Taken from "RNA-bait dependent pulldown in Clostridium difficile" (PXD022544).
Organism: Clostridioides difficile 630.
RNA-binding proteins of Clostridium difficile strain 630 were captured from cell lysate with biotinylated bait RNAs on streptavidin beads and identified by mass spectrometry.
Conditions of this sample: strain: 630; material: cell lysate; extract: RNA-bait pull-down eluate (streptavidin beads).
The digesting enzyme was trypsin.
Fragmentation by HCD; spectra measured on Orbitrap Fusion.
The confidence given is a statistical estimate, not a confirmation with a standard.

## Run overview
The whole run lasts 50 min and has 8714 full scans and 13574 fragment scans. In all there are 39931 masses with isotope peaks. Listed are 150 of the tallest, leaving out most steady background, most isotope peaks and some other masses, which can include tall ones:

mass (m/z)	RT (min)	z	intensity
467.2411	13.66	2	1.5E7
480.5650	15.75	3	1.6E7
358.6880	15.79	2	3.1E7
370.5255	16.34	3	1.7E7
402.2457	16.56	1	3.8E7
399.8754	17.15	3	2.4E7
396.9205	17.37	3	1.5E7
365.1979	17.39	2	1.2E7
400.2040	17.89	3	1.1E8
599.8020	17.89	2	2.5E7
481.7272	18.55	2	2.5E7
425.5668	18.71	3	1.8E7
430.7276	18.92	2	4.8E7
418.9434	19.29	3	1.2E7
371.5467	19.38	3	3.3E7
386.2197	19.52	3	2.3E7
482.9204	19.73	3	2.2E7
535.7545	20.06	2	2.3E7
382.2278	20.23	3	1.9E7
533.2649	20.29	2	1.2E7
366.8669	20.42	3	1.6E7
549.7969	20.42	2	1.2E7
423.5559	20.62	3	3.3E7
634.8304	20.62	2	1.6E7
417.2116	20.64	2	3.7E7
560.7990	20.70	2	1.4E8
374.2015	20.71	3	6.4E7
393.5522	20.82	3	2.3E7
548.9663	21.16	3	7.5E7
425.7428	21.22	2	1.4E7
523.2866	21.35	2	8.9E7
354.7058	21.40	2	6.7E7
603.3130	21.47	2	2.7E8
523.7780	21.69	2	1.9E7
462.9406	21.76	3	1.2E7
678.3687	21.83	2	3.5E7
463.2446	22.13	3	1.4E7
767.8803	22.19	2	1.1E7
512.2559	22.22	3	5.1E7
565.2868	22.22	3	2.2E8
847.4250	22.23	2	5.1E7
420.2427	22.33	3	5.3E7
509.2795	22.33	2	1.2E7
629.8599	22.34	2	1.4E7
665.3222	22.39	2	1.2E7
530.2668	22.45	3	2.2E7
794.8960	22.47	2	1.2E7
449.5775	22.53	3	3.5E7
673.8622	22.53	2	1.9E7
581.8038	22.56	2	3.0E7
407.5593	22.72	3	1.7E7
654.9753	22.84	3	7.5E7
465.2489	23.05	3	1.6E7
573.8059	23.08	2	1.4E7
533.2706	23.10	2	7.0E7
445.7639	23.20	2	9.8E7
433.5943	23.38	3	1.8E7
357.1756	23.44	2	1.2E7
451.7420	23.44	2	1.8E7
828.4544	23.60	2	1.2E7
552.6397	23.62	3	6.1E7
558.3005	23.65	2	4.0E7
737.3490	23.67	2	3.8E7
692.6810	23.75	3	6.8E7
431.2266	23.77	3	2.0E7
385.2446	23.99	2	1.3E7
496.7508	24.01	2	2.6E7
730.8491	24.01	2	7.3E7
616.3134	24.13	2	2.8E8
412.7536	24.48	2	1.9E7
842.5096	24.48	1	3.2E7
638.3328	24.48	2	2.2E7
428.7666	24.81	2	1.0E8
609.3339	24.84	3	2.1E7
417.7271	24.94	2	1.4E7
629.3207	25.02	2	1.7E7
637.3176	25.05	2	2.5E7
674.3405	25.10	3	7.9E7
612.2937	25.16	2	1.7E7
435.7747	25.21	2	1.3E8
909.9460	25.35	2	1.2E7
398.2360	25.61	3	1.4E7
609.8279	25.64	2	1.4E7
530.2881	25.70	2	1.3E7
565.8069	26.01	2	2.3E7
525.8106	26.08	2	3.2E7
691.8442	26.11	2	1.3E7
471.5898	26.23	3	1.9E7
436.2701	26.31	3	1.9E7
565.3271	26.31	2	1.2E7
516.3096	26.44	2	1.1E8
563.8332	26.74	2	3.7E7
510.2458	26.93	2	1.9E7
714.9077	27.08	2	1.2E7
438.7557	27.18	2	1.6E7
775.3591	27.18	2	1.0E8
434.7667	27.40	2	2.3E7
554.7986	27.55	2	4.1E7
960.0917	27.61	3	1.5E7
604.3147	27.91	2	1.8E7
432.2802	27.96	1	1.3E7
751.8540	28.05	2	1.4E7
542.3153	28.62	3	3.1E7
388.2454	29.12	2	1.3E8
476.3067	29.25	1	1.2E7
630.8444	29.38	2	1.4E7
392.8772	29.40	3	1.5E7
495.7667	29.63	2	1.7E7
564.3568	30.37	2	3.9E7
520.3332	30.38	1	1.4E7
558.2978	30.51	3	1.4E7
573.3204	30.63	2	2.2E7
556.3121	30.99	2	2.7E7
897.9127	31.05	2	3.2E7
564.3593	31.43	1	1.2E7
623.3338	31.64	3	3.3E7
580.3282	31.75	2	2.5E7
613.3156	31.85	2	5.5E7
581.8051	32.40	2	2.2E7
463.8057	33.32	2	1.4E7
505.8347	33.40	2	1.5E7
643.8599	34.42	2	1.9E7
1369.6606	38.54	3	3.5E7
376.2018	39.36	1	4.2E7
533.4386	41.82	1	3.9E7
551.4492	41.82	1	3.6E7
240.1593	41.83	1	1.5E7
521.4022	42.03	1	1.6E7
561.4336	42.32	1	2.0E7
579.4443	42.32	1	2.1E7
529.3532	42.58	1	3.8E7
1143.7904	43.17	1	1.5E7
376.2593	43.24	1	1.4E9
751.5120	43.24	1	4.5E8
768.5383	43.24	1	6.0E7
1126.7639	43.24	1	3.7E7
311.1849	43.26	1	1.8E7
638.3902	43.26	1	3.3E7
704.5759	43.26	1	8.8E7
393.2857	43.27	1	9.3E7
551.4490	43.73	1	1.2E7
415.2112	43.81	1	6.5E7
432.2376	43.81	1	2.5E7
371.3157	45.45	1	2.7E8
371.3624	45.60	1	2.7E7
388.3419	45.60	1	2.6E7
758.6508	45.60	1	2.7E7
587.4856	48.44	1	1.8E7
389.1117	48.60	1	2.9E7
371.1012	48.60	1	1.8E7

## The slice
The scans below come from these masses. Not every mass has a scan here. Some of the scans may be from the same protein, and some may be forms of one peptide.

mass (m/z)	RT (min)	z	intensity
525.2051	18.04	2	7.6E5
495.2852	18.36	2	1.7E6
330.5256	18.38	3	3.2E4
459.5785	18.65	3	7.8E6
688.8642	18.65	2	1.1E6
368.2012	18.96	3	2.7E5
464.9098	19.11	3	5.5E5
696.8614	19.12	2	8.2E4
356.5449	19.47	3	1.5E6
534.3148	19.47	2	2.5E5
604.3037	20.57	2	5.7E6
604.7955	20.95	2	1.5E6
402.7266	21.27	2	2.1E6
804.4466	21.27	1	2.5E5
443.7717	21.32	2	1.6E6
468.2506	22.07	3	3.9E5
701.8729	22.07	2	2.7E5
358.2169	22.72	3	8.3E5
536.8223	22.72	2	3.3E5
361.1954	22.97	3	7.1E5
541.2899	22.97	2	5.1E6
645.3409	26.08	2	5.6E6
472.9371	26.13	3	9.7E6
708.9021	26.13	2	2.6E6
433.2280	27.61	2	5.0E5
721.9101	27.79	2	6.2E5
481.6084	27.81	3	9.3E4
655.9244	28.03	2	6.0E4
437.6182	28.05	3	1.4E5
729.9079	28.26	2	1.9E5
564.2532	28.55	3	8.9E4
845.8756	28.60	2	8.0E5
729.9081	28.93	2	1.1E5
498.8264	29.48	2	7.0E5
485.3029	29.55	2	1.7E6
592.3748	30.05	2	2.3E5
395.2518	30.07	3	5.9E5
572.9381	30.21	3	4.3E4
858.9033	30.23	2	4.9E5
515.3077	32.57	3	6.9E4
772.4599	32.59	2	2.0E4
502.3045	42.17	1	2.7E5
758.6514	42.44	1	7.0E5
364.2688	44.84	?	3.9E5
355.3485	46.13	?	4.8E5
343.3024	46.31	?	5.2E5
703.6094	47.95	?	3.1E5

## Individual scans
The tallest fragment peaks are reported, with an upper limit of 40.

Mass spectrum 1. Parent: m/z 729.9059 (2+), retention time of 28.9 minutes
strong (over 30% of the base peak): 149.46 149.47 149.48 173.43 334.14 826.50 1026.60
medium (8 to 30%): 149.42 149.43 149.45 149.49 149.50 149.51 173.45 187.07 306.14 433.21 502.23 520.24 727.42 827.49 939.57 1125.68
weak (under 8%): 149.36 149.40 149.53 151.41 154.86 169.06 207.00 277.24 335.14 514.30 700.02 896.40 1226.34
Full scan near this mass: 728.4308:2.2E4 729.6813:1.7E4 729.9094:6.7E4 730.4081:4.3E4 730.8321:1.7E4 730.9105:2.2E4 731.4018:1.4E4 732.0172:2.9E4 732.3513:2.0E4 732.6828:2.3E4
Fragment annotation: y5 at 514.30, y7 at 727.42, y8 at 826.50, y9 at 939.57, y10 at 1026.60, y11 at 1125.68, b2 at 187.07, b3 at 334.14, b4 at 433.21, b5 at 520.24, b2-H2O at 169.06, b5-H2O at 502.23, a3 at 306.14
Shortlist:
#1 (+42.01)-SGFVSIVGRPNVGK [85%]

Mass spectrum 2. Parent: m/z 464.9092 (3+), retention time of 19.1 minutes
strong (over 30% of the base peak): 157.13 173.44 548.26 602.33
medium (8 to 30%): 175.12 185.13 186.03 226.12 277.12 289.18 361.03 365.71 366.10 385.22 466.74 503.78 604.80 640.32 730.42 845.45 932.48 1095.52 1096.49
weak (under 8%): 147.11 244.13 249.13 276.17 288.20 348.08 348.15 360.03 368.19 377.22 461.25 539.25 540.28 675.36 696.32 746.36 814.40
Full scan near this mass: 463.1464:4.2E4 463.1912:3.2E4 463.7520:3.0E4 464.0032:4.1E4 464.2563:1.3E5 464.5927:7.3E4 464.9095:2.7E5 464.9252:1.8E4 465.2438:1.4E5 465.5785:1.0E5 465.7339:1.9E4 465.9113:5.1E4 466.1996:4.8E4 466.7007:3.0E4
Fragment annotation: y1 at 175.12, y2 at 276.17, y3 at 377.22, y5 at 602.33, y6 at 730.42, y6++ at 365.71, y7 at 845.45, y8 at 932.48, y8++ at 466.74, y9 at 1095.52, y9++ at 548.26, y10++ at 604.80, y11++ at 640.32, b2 at 185.13, y9-H2O++ at 539.25, a2 at 157.13, internal-PQ at 226.12, internal-DK at 244.13, internal-IM(+31.99)-CO at 249.13, internal-IM(+31.99) at 277.12, internal-M(+31.99)SD-H2O at 348.08, internal-M(+31.99)SD at 366.10
Shortlist:
#1 IAIM(+31.99)SDKPQTTR [90%]

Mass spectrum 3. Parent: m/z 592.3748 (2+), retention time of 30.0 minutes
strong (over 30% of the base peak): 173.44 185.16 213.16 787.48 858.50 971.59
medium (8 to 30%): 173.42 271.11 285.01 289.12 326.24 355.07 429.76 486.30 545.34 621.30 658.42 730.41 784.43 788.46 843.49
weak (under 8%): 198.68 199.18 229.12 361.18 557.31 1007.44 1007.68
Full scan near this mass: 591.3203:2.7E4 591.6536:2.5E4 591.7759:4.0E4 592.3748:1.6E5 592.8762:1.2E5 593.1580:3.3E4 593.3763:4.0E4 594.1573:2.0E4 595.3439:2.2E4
Fragment annotation: y4 at 545.34, y5 at 658.42, y7 at 858.50, y7++ at 429.76, y8 at 971.59, y8++ at 486.30, b2 at 213.16, b3 at 326.24, a2 at 185.16
Shortlist:
#1 VLIAELIREK [99%]

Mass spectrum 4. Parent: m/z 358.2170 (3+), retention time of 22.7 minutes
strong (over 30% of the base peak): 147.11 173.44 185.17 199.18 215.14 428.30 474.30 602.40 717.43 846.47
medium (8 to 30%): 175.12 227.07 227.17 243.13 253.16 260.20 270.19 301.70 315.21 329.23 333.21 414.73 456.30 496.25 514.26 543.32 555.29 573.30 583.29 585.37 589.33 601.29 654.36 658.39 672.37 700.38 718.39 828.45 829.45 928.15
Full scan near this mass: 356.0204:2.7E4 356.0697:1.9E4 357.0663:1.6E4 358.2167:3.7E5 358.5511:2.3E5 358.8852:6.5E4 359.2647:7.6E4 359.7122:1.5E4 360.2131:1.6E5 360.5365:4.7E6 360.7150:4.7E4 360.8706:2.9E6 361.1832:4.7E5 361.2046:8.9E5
Fragment annotation: y1 at 147.11, y3 at 333.21, y5 at 602.40, y5++ at 301.70, y6 at 717.43, y7 at 846.47, b2 at 227.17, y5-NH3 at 585.37, y7-H2O++ at 414.73, a2 at 199.18, internal-IE-CO at 215.14, internal-IE at 243.13, internal-LR at 270.19, internal-LRSV at 456.30, internal-EDLR at 514.26
Shortlist:
#1 IIEDLRSVK [99%]

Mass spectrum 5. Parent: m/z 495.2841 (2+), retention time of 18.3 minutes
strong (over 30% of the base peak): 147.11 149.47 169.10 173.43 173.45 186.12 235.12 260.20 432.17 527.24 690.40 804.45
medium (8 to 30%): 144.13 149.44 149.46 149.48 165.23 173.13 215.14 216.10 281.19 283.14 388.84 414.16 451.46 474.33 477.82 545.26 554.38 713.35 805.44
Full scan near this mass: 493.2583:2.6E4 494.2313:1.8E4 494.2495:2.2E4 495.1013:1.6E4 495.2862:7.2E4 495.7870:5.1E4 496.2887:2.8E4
Fragment annotation: y1 at 147.11, y2 at 260.20, y4 at 474.33, y6 at 690.40, y7 at 804.45, b2 at 186.12, b2-NH3 at 169.10, b3-NH3 at 283.14, internal-TL at 215.14, internal-NT at 216.10, internal-NTDT at 432.17
Shortlist:
#1 GKNTDTLIK [99%]

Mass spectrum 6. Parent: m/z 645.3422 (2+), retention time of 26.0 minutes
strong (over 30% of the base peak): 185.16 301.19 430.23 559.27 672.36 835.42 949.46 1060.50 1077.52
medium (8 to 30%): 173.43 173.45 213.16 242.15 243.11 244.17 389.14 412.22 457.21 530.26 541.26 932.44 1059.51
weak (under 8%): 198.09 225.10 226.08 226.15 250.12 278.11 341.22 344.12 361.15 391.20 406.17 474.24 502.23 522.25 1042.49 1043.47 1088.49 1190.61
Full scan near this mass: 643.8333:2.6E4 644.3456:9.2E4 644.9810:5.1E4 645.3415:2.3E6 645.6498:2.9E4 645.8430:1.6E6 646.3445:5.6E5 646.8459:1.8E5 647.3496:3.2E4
Fragment annotation: y2 at 244.17, y3 at 301.19, y4 at 430.23, y5 at 559.27, y6 at 672.36, y7 at 835.42, y8 at 949.46, y9 at 1077.52, y10 at 1190.61, b2 at 213.16, b3 at 341.22, y2-H2O at 226.15, y4-H2O at 412.22, y5-H2O at 541.26, y8-NH3 at 932.44, y9-H2O at 1059.51, y9-NH3 at 1060.50, y9-H2O++ at 530.26, a2 at 185.16, internal-IQ at 242.15, internal-QN at 243.11, internal-NY-CO at 250.12, internal-NY at 278.11, internal-NYL at 391.20, internal-QNY at 406.17
Shortlist:
#1 VIQNYLEEGPK [99%]

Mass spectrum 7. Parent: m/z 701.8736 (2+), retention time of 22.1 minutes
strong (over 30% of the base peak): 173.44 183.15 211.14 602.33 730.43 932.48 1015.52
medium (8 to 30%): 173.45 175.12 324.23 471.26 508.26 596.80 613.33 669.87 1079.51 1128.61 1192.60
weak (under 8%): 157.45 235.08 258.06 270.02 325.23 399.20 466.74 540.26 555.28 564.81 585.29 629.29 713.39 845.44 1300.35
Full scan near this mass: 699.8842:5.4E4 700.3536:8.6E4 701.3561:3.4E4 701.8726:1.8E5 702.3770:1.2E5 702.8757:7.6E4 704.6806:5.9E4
Relative to scan 2, this peptide measures about 10.03 Da heavier. Recurring here: that scan's y1, y5, y6, y7, y8 and y8++.
Fragment annotation: y1 at 175.12, y5 at 602.33, y6 at 730.43, y7 at 845.44, y8 at 932.48, y8++ at 466.74, y9 at 1079.51, y9++ at 540.26, y10 at 1192.60, y10++ at 596.80, b2 at 211.14, b3 at 324.23, b4 at 471.26, y5-NH3 at 585.29, y6-NH3 at 713.39, y9-CH4SO at 1015.52, y9-CH4SO++ at 508.26, y10-CH4SO++ at 564.81, b10-H2O++ at 555.28, a2 at 183.15, precursor-CH4SO++ at 669.87, internal-M(+15.99)S at 235.08
Shortlist:
#1 (+26.02)-IAIM(+15.99)SDKPQTTR [85%]

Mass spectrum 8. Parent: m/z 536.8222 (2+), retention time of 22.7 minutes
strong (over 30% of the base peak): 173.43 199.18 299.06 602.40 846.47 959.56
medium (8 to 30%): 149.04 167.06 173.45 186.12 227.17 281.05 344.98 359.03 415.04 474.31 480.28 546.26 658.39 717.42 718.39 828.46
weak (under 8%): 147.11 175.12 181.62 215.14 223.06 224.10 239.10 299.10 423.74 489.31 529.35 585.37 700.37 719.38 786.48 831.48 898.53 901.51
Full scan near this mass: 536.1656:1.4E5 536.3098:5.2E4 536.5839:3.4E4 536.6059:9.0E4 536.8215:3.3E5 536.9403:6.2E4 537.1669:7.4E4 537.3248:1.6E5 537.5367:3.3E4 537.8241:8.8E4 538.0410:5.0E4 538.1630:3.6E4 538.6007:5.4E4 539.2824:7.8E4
Same neutral mass as scan 4, at another charge and at about the same time. The peaks in common include scan 4's b2, y1, y5, y6 and y7.
Fragment annotation: y1 at 147.11, y4 at 489.31, y5 at 602.40, y6 at 717.42, y7 at 846.47, y7++ at 423.74, y8 at 959.56, y8++ at 480.28, b2 at 227.17, y5-NH3 at 585.37, y7-H2O at 828.46, a2 at 199.18
Shortlist:
#1 IIEDLRSVK [99%]

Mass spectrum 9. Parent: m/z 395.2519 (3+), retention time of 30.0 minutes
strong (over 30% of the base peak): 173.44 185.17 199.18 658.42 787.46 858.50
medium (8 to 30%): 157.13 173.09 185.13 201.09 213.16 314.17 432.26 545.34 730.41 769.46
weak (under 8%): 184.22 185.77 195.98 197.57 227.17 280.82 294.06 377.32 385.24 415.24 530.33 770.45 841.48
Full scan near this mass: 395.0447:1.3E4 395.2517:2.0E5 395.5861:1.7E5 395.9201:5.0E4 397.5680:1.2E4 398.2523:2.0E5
The same neutral mass as scan 3, in a different charge state and at about the same time. Shared peaks include that scan's b2, y4, y5 and y7.
Fragment annotation: y3 at 432.26, y4 at 545.34, y5 at 658.42, y6 at 787.46, y7 at 858.50, b2 at 213.16, y6-H2O at 769.46, y7-NH3 at 841.48, a2 at 185.17, internal-IA-CO at 157.13, internal-AE-CO at 173.09, internal-IA at 185.13, internal-LI-CO at 199.18, internal-AE at 201.09, internal-LI at 227.17
Shortlist:
#1 VLIAELIREK [99%]

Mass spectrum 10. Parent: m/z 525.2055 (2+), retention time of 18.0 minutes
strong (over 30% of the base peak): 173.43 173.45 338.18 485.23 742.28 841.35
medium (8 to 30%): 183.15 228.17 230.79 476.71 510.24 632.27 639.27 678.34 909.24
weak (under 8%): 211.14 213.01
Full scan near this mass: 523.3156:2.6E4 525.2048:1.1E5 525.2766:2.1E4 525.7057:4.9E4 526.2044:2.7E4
Fragment annotation: none made
Shortlist: unknown

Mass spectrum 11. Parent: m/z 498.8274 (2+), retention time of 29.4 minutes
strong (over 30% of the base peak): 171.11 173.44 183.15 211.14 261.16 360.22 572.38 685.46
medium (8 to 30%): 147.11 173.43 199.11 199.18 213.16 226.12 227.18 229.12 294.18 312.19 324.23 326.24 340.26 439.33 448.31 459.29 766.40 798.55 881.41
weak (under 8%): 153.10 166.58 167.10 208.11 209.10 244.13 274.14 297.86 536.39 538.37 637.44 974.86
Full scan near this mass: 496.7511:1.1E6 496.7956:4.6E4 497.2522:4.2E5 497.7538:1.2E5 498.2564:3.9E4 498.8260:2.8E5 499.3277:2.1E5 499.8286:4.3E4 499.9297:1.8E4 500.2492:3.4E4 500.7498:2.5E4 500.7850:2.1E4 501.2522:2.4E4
Fragment annotation: y1 at 147.11, y2 at 261.16, y3 at 360.22, y4 at 459.29, y5 at 572.38, y6 at 685.46, y7 at 798.55, y8++ at 448.31, b2 at 199.11, b3 at 312.19, b5 at 538.37, b6 at 637.44, y2-NH3 at 244.13, b3-H2O at 294.18, a2 at 171.11, internal-PI-CO at 183.15, internal-II-CO at 199.18, internal-PI at 211.14, internal-LV at 213.16, internal-II at 227.18, internal-PII at 324.23, internal-ILV at 326.24, internal-IIL at 340.26, internal-IILV at 439.33
Shortlist:
#1 TPIILVVNK [99%]

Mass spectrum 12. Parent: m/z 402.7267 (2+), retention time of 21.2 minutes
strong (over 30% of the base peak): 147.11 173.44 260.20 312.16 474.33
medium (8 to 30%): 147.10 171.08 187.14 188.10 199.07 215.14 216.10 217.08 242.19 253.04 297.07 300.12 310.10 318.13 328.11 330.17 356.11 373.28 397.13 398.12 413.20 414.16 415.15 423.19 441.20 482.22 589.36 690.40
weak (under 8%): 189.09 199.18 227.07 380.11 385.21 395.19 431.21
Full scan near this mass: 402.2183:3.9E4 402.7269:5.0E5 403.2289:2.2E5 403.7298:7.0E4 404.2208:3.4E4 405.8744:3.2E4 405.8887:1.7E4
Against scan 5, this peptide measures about 185.11 Da lighter. The peaks in common include that scan's y1, y2, y4 and y6.
Fragment annotation: y1 at 147.11, y2 at 260.20, y3 at 373.28, y4 at 474.33, y5 at 589.36, y6 at 690.40, b2 at 216.10, y2-H2O at 242.19, b2-NH3 at 199.07, b4-H2O at 414.16, b4-NH3 at 415.15, a2 at 188.10, internal-TL-CO at 187.14, internal-TD-CO at 189.09, internal-TL at 215.14, internal-TD at 217.08, internal-TDT-H2O at 300.12, internal-DTL-H2O at 312.16, internal-TDT at 318.13, internal-DTL at 330.17, internal-TDTL at 431.21
Shortlist:
#1 NTDTLIK [99%]

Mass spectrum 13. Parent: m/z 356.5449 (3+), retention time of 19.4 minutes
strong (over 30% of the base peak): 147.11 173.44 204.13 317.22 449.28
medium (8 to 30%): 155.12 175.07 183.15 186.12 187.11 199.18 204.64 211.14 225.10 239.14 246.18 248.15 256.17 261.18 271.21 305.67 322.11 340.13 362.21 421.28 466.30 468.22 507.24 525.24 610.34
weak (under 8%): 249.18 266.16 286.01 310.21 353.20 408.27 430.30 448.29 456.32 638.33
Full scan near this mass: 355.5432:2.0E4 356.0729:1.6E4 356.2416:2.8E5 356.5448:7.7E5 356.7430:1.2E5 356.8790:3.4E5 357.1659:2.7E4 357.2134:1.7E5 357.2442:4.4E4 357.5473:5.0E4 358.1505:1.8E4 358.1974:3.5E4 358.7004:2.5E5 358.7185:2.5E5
Fragment annotation: y1 at 147.11, y2 at 204.13, y3 at 317.22, y4 at 430.30, b3 at 340.13, b4 at 468.22, b5 at 525.24, b6 at 638.33, y2-H2O at 186.12, y2-NH3 at 187.11, b3-H2O at 322.11, b5-H2O at 507.24, a2 at 175.07, a6 at 610.34, internal-SH at 225.10, internal-HK at 266.16
Shortlist:
#1 DSHKGIIIGK [99%]

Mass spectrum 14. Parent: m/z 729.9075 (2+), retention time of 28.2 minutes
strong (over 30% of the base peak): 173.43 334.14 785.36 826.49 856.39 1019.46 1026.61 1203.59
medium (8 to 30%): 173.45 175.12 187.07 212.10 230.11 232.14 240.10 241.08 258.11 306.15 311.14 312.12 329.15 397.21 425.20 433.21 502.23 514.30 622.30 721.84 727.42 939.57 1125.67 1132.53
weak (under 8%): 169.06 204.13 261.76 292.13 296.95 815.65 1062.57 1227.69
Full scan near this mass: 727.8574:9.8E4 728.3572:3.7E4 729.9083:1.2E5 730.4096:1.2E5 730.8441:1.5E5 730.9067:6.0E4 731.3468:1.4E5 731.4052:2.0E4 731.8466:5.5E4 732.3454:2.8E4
Same precursor as scan 1. The peaks in common include scan 1's b3, b4, y5, y7, y8, y9, y10 and y11.
Fragment annotation: y2 at 204.13, y5 at 514.30, y7 at 727.42, y8 at 826.49, y9 at 939.57, y10 at 1026.61, y11 at 1125.67, b2 at 187.07, b3 at 334.14, b4 at 433.21, b2-H2O at 169.06, b5-H2O at 502.23, a3 at 306.15
Shortlist:
#1 (+42.01)-SGFVSIVGRPNVGK [85%]

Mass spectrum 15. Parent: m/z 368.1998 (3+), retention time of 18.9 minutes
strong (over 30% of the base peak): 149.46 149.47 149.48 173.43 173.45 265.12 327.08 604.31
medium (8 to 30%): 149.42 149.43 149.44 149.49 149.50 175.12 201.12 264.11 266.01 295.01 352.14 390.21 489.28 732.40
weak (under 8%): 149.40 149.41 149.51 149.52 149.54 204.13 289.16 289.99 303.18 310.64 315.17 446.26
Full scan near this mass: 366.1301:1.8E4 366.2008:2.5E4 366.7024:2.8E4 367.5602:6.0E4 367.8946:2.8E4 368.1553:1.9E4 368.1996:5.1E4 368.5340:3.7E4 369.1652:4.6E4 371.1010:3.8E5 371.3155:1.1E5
Fragment annotation: y1 at 175.12, y2 at 289.16, y3 at 390.21, y4 at 489.28, y5 at 604.31, y6 at 732.40
Shortlist:
#1 AADIKDVTNR [99%]

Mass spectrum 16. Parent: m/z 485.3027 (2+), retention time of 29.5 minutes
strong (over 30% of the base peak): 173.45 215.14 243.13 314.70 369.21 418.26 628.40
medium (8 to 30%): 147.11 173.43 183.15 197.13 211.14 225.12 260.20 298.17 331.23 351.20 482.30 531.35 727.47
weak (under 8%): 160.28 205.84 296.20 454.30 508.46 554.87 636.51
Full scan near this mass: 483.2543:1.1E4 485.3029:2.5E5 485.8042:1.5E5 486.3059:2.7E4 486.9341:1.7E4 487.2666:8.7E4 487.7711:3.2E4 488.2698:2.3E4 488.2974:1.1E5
Fragment annotation: y1 at 147.11, y2 at 260.20, y3 at 331.23, y4 at 418.26, y5 at 531.35, y6 at 628.40, y6++ at 314.70, y7 at 727.47, b2 at 243.13, b2-H2O at 225.12, a2 at 215.14, internal-PI-CO at 183.15, internal-VP at 197.13, internal-PI at 211.14, internal-PIS at 298.17, internal-PISA at 369.21, internal-PISAL at 482.30
Shortlist:
#1 EIVPISALK [99%]

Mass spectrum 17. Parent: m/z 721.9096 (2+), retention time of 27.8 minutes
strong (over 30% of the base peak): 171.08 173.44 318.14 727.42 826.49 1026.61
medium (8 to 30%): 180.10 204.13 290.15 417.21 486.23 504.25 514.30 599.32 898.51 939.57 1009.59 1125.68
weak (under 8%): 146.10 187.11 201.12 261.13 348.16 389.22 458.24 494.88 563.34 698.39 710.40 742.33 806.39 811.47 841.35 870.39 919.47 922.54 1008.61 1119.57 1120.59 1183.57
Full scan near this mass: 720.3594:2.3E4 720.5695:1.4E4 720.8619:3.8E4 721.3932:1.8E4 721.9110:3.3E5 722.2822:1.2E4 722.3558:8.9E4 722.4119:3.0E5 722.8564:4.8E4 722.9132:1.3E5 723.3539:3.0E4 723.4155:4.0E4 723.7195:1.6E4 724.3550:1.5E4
Against scan 1, the neutral mass is about 15.99 Da lighter. Recurring here: that scan's y5, y7, y8, y9, y10 and y11. Moved by the same mass: that scan's b2 to 171.08, b3 to 318.14, b4 to 417.21, b5 to 504.25.
Fragment annotation: y2 at 204.13, y5 at 514.30, y7 at 727.42, y8 at 826.49, y9 at 939.57, y10 at 1026.61, y11 at 1125.68, y11++ at 563.34, b2 at 171.08, b3 at 318.14, b4 at 417.21, b5 at 504.25, y2-NH3 at 187.11, y9-NH3 at 922.54, y10-H2O at 1008.61, y10-NH3 at 1009.59, b5-H2O at 486.23, b6-H2O at 599.32, b7-H2O at 698.39, a3 at 290.15, a4 at 389.22, internal-SI at 201.12
Shortlist:
#1 (+26.02)-SGFVSIVGRPNVGK [90%]

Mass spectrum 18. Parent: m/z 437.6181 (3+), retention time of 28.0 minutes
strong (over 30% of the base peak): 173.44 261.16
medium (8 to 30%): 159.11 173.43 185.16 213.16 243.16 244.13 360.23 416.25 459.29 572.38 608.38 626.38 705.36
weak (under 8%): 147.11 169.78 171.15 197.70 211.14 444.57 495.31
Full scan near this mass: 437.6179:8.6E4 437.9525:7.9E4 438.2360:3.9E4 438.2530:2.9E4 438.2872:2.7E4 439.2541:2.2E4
Compared with scan 11, the neutral mass is about 314.19 Da heavier. The peaks in common include scan 11's y1, y2, y3, y4 and y5. Shifted by that mass: scan 11's b3 to 626.38 (b6 here).
Fragment annotation: y1 at 147.11, y2 at 261.16, y3 at 360.23, y4 at 459.29, y5 at 572.38, b4 at 416.25, b6 at 626.38, y2-NH3 at 244.13, b6-H2O at 608.38, a2 at 159.11, internal-LV-CO at 185.16, internal-PI at 211.14, internal-LV at 213.16
Shortlist:
#1 SVKTPIILVVNK [99%]

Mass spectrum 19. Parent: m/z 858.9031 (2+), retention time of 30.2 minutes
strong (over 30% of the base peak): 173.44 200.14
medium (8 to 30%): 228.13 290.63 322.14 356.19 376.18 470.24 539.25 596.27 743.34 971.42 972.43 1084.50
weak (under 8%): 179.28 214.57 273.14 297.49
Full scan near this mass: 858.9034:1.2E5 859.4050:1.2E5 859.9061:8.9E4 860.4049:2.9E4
Fragment annotation: y3 at 376.18, y4 at 539.25, y5 at 596.27, y6 at 743.34, y8 at 971.42, y9 at 1084.50, b2 at 228.13, b3 at 356.19, b4 at 470.24, a2 at 200.14, y8 13C at 972.43
Shortlist:
#1 NLQNYINNFGYNDK [99%]

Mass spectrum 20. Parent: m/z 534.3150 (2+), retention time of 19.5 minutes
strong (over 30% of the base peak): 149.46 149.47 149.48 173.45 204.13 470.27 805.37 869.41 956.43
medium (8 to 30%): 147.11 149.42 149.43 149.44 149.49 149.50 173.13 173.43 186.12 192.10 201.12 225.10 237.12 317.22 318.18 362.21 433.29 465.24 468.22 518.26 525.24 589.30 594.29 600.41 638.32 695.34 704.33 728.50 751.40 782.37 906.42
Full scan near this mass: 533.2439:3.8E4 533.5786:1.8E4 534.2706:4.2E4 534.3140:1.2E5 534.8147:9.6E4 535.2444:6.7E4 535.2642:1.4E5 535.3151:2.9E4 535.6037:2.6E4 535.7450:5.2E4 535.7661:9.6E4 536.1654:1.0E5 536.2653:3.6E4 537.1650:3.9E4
The same neutral mass as scan 13, in a different charge state and at about the same time. Recurring here: that scan's b4, b5, b6, y1, y2 and y3.
Fragment annotation: y1 at 147.11, y2 at 204.13, y3 at 317.22, y6 at 600.41, y7 at 728.50, y8++ at 433.29, b4 at 468.22, b5 at 525.24, b6 at 638.32, b7 at 751.40, y2-H2O at 186.12
Shortlist:
#1 DSHKGIIIGK [99%]

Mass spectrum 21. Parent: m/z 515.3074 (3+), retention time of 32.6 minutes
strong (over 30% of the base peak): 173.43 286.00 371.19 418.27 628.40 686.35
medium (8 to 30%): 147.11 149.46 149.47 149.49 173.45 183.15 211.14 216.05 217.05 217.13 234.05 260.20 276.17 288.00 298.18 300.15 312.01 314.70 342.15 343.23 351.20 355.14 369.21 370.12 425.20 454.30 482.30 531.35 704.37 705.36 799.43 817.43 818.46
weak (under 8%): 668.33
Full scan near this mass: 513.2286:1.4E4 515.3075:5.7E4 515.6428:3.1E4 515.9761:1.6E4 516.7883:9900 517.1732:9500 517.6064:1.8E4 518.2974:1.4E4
Against scan 16, this peptide measures about 574.31 Da heavier. Recurring here: that scan's y1, y2, y4, y5, y6 and y6++. Shifted by that mass: that scan's b2 to 817.43 (b7 here).
Fragment annotation: y1 at 147.11, y2 at 260.20, y4 at 418.27, y5 at 531.35, y6 at 628.40, y6++ at 314.70, b3 at 300.15, b6 at 704.37, b7 at 817.43, b6-H2O at 686.35, b7-H2O at 799.43, internal-PIS at 298.18, internal-PISA at 369.21, internal-PISAL at 482.30
Shortlist:
#1 EGIFKEIVPISALK [99%]

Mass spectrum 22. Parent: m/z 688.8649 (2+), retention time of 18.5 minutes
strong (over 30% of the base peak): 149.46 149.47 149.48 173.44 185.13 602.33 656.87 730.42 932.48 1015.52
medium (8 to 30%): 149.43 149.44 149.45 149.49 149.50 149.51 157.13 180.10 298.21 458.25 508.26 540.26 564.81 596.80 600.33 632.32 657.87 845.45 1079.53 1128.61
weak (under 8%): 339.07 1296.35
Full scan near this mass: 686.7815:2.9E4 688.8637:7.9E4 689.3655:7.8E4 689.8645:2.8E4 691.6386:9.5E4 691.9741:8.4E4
Compared with scan 7, this peptide measures about 26.02 Da lighter. Recurring here: scan 7's y5, y6, y7, y8, y9, y9++ and y10++. Moved by the same mass: scan 7's b2 to 185.13, b3 to 298.21.
Fragment annotation: y5 at 602.33, y6 at 730.42, y7 at 845.45, y8 at 932.48, y9 at 1079.53, y9++ at 540.26, y10++ at 596.80, y11++ at 632.32, b2 at 185.13, b3 at 298.21, y9-CH4SO at 1015.52, y9-CH4SO++ at 508.26, y10-CH4SO at 1128.61, y10-CH4SO++ at 564.81, y11-CH4SO++ at 600.33, a2 at 157.13, precursor-CH4SO++ at 656.87
Shortlist:
#1 IAIM(+15.99)SDKPQTTR [99%]

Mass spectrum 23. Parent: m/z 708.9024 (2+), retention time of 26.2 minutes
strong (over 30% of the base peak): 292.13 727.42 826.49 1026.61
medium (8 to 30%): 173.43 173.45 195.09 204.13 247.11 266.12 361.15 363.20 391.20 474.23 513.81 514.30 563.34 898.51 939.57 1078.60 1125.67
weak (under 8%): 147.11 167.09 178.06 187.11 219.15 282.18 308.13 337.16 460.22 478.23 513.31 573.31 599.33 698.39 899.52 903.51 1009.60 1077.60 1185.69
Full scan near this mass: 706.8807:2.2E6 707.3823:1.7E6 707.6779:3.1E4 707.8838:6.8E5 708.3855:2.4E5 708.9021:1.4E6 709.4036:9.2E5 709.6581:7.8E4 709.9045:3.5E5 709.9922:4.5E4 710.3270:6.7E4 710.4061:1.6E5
Compared with scan 17, this peptide measures about 26.01 Da lighter. Recurring here: scan 17's y2, y5, y7, y8, y9, y10, y11 and y11++. Shifted by that mass: that scan's b3 to 292.13, b4 to 391.20, b5 to 478.23.
Fragment annotation: y1 at 147.11, y2 at 204.13, y5 at 514.30, y7 at 727.42, y8 at 826.49, y9 at 939.57, y10 at 1026.61, y10++ at 513.81, y11 at 1125.67, y11++ at 563.34, b3 at 292.13, b4 at 391.20, b5 at 478.23, b9 at 903.51, y2-NH3 at 187.11, b5-H2O at 460.22, b6-H2O at 573.31, a4 at 363.20
Shortlist:
#1 SGFVSIVGRPNVGK [99%]

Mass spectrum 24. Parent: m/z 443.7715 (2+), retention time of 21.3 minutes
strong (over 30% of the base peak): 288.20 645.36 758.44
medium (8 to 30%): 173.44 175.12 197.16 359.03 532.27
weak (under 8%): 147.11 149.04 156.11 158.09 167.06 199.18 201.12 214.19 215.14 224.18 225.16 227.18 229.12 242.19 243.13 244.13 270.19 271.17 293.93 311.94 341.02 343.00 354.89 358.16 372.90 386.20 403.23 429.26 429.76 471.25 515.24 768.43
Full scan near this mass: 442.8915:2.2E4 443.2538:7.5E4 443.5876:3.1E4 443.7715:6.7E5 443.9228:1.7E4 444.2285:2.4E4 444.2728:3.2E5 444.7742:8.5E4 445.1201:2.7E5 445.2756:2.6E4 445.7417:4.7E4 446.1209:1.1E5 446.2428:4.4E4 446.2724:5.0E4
Fragment annotation: y1 at 175.12, y2 at 288.20, y3 at 403.23, y4 at 532.27, y5 at 645.36, y6 at 758.44, b2 at 242.19, y1-NH3 at 158.09, y2-H2O at 270.19, y2-NH3 at 271.17, y3-NH3 at 386.20, y4-NH3 at 515.24, b2-H2O at 224.18, b2-NH3 at 225.16, a2 at 214.19, internal-II-CO at 199.18, internal-DL-CO at 201.12, internal-IE-CO at 215.14, internal-II at 227.18, internal-DL at 229.12, internal-IE at 243.13, internal-IED at 358.16, internal-IIED at 471.25
Shortlist:
#1 KIIEDLR [99%]

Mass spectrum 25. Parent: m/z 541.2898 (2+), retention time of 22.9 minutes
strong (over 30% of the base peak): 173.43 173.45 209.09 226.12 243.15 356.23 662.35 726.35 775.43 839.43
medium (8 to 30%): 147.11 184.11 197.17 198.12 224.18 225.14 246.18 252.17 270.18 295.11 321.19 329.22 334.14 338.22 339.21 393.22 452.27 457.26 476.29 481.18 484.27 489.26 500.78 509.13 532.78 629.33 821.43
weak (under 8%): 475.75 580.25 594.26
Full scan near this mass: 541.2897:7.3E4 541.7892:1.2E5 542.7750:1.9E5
Fragment annotation: y1 at 147.11, y2 at 246.18, y3 at 393.22, y6 at 726.35, y7 at 839.43, y8++ at 484.27, b2 at 243.15, b3 at 356.23, y3-CH4SO at 329.22, y4-CH4SO at 476.29, y6-CH4SO at 662.35, y7-CH4SO at 775.43, y7-H2O at 821.43, y8-CH4SO++ at 452.27, y8-NH3++ at 475.75, b2-H2O at 225.14, b2-NH3 at 226.12, b3-H2O at 338.22, b3-NH3 at 339.21, b4-H2O++ at 198.12, precursor-NH3++ at 532.78, internal-FM(+15.99) at 295.11, internal-GEF at 334.14, internal-GEFM(+15.99) at 481.18
Shortlist:
#1 NKLGEFM(+15.99)VK [99%]

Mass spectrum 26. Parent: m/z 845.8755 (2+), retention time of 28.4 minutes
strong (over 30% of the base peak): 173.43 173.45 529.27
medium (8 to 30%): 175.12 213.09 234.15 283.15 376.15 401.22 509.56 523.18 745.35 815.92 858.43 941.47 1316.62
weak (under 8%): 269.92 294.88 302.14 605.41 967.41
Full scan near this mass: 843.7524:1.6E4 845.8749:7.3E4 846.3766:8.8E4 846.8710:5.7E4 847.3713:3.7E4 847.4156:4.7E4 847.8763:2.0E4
Fragment annotation: y1 at 175.12, y3 at 401.22, y4 at 529.27, y6 at 745.35, y7 at 858.43, y8-CH4SO at 941.47, y11-CH4SO at 1316.62, a2 at 283.15, internal-PDY at 376.15, internal-PDYM(+15.99) at 523.18
Shortlist:
#1 YFPDYM(+15.99)ITDQPER [90%]

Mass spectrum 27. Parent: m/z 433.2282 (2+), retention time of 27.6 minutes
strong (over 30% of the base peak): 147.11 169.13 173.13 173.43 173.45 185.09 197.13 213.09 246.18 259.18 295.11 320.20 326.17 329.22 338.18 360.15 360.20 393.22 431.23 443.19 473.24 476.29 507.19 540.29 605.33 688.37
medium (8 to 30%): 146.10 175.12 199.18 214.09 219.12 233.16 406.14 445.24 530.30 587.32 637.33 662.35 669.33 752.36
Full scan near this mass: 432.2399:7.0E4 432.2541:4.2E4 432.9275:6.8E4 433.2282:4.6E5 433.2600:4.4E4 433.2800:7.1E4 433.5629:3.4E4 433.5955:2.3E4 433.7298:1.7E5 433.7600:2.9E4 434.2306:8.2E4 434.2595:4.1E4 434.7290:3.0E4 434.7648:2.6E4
Relative to scan 25, this peptide measures about 216.12 Da lighter. Recurring here: scan 25's y1, y2 and y3.
Fragment annotation: y1 at 147.11, y2 at 246.18, y3 at 393.22, y4 at 540.29, y5 at 669.33, b2 at 197.13, b3 at 326.17, b4 at 473.24, y3-CH4SO at 329.22, y4-CH4SO at 476.29, y5-CH4SO at 605.33, y6-CH4SO at 662.35, a2 at 169.13, a4 at 445.24
Shortlist:
#1 (+26.02)-LGEFM(+15.99)VK [85%]

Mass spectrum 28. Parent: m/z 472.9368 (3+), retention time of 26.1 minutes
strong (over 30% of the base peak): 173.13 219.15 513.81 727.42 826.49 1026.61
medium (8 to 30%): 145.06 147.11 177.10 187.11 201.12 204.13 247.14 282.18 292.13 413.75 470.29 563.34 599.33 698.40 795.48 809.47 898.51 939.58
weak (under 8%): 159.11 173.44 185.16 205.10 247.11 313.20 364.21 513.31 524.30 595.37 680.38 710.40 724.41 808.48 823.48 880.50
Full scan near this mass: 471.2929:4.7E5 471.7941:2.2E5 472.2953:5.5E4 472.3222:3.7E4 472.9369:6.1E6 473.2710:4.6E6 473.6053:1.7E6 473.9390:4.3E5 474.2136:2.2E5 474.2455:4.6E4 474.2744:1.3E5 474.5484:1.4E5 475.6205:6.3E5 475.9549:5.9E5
Same neutral mass as scan 23, in a different charge state and at about the same time. The peaks in common include scan 23's y1, y2, y7, y8, y9, y10, y10++ and y11++.
Fragment annotation: y1 at 147.11, y2 at 204.13, y7 at 727.42, y7++ at 364.21, y8 at 826.49, y8++ at 413.75, y9 at 939.58, y9++ at 470.29, y10 at 1026.61, y10++ at 513.81, y11++ at 563.34, b2 at 145.06, b3 at 292.13, y2-NH3 at 187.11, y7-NH3 at 710.40, y8-NH3 at 809.47, internal-SI-CO at 173.13, internal-GF-CO at 177.10, internal-SI at 201.12, internal-GF at 205.10, internal-FV-CO at 219.15, internal-FV at 247.14, internal-VGR at 313.20
Shortlist:
#1 SGFVSIVGRPNVGK [99%]

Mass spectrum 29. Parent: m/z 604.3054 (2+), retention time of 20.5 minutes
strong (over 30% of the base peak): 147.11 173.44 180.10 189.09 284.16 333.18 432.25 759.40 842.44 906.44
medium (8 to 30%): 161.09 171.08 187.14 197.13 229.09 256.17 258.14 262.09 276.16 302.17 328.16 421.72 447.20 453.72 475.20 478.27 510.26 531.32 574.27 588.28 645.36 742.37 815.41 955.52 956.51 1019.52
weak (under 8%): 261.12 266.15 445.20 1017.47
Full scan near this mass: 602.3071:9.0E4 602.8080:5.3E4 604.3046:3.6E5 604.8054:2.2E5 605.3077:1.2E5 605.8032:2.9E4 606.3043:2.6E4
Fragment annotation: y1 at 147.11, y2 at 276.16, y3 at 333.18, y4 at 432.25, y5 at 531.32, y6 at 645.36, y7 at 759.40, y8 at 906.44, y9 at 1019.52, y9++ at 510.26, b2 at 189.09, b3 at 302.17, y2-H2O at 258.14, y8-CH4SO at 842.44, y9-CH4SO at 955.52, y9-CH4SO++ at 478.27, b2-H2O at 171.08, b3-H2O at 284.16, a2 at 161.09, internal-NN at 229.09, internal-VVG at 256.17, internal-LM(+15.99) at 261.12, internal-M(+15.99)N at 262.09, internal-NNV at 328.16, internal-M(+15.99)NNV at 475.20
Shortlist:
#1 STLM(+15.99)NNVVGEK [99%]

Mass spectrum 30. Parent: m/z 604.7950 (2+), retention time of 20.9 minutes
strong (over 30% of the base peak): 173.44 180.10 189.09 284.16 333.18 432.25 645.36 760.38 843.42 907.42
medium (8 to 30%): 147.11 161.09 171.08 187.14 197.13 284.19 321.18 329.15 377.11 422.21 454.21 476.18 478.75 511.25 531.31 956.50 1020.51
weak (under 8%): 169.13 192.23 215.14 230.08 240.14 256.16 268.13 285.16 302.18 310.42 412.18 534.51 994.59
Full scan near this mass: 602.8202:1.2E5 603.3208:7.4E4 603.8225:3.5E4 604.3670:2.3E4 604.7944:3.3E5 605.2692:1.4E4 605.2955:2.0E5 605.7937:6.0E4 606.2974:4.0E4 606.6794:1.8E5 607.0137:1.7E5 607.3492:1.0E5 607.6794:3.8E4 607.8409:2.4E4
Relative to scan 29, this peptide measures about 0.98 Da heavier. Recurring here: scan 29's b2, y1, y3, y4, y5 and y6. Shifted by that mass: that scan's y7 to 760.38, y8 to 907.42, y9 to 1020.51.
Fragment annotation: y1 at 147.11, y3 at 333.18, y4 at 432.25, y5 at 531.31, y6 at 645.36, y7 at 760.38, y8 at 907.42, y8++ at 454.21, y9 at 1020.51, b2 at 189.09, y8-CH4SO at 843.42, y8-CH4SO++ at 422.21, b2-H2O at 171.08, b3-H2O at 284.16, a2 at 161.09, internal-TL-CO at 187.14, internal-TL-H2O at 197.13, internal-TL at 215.14, internal-N(+0.98)N at 230.08, internal-VVG at 256.16, internal-N(+0.98)NV at 329.15, internal-M(+15.99)N(+0.98)N at 377.11, internal-M(+15.99)N(+0.98)NV at 476.18
Shortlist:
#1 STLM(+15.99)N(+0.98)NVVGEK [95%]

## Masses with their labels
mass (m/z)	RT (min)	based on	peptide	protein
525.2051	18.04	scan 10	not assigned	-
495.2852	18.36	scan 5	GKNTDTLIK	era
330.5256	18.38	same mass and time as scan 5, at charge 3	GKNTDTLIK	era
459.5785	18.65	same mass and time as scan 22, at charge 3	IAIM(+15.99)SDKPQTTR	era
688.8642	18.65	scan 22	IAIM(+15.99)SDKPQTTR	era
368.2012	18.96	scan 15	AADIKDVTNR	ptsI
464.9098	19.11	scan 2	IAIM(+31.99)SDKPQTTR	era
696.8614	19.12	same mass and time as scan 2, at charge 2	IAIM(+31.99)SDKPQTTR	era
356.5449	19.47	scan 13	DSHKGIIIGK	era
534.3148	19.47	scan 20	DSHKGIIIGK	era
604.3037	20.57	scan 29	STLM(+15.99)NNVVGEK	era
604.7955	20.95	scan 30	STLM(+15.99)N(+0.98)NVVGEK	era
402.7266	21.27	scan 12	NTDTLIK	era
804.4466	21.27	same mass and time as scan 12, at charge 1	NTDTLIK	era
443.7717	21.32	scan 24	KIIEDLR	era
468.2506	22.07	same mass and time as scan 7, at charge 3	(+26.02)-IAIM(+15.99)SDKPQTTR	era
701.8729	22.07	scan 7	(+26.02)-IAIM(+15.99)SDKPQTTR	era
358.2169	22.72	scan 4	IIEDLRSVK	era
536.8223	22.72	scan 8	IIEDLRSVK	era
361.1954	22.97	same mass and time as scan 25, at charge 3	NKLGEFM(+15.99)VK	era
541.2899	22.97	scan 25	NKLGEFM(+15.99)VK	era
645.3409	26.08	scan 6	VIQNYLEEGPK	era
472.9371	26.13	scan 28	SGFVSIVGRPNVGK	era
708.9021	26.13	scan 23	SGFVSIVGRPNVGK	era
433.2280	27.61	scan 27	(+26.02)-LGEFM(+15.99)VK	era
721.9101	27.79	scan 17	(+26.02)-SGFVSIVGRPNVGK	era
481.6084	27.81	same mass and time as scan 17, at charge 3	(+26.02)-SGFVSIVGRPNVGK	era
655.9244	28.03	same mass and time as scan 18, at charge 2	SVKTPIILVVNK	era
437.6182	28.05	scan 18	SVKTPIILVVNK	era
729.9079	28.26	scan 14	(+42.01)-SGFVSIVGRPNVGK	era
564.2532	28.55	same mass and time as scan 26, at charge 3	YFPDYM(+15.99)ITDQPER	era
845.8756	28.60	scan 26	YFPDYM(+15.99)ITDQPER	era
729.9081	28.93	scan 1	(+42.01)-SGFVSIVGRPNVGK	era
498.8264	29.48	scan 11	TPIILVVNK	era
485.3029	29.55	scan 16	EIVPISALK	era
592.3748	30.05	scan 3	VLIAELIREK	era
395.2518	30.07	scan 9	VLIAELIREK	era
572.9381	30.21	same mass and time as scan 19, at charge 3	NLQNYINNFGYNDK	era
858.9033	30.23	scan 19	NLQNYINNFGYNDK	era
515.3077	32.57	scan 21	EGIFKEIVPISALK	era
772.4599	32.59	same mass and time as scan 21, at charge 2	EGIFKEIVPISALK	era
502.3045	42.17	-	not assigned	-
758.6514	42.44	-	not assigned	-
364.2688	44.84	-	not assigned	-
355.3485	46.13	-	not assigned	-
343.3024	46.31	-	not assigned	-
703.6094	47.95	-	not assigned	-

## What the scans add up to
- Scans 1, 2, 3, 4, 5, 6, 7, 8, 9, 11, 12, 13, 14, 16, 17, 18, 19, 20, 21, 22, 23, 24, 25, 26, 27, 28, 29 and 30: 18 peptides of GTPase Era (era, Q182C3). These scans cover residues 4-40, 67-75, 103-121, 141-197, 237-246 and 284-297 of its 297 residues.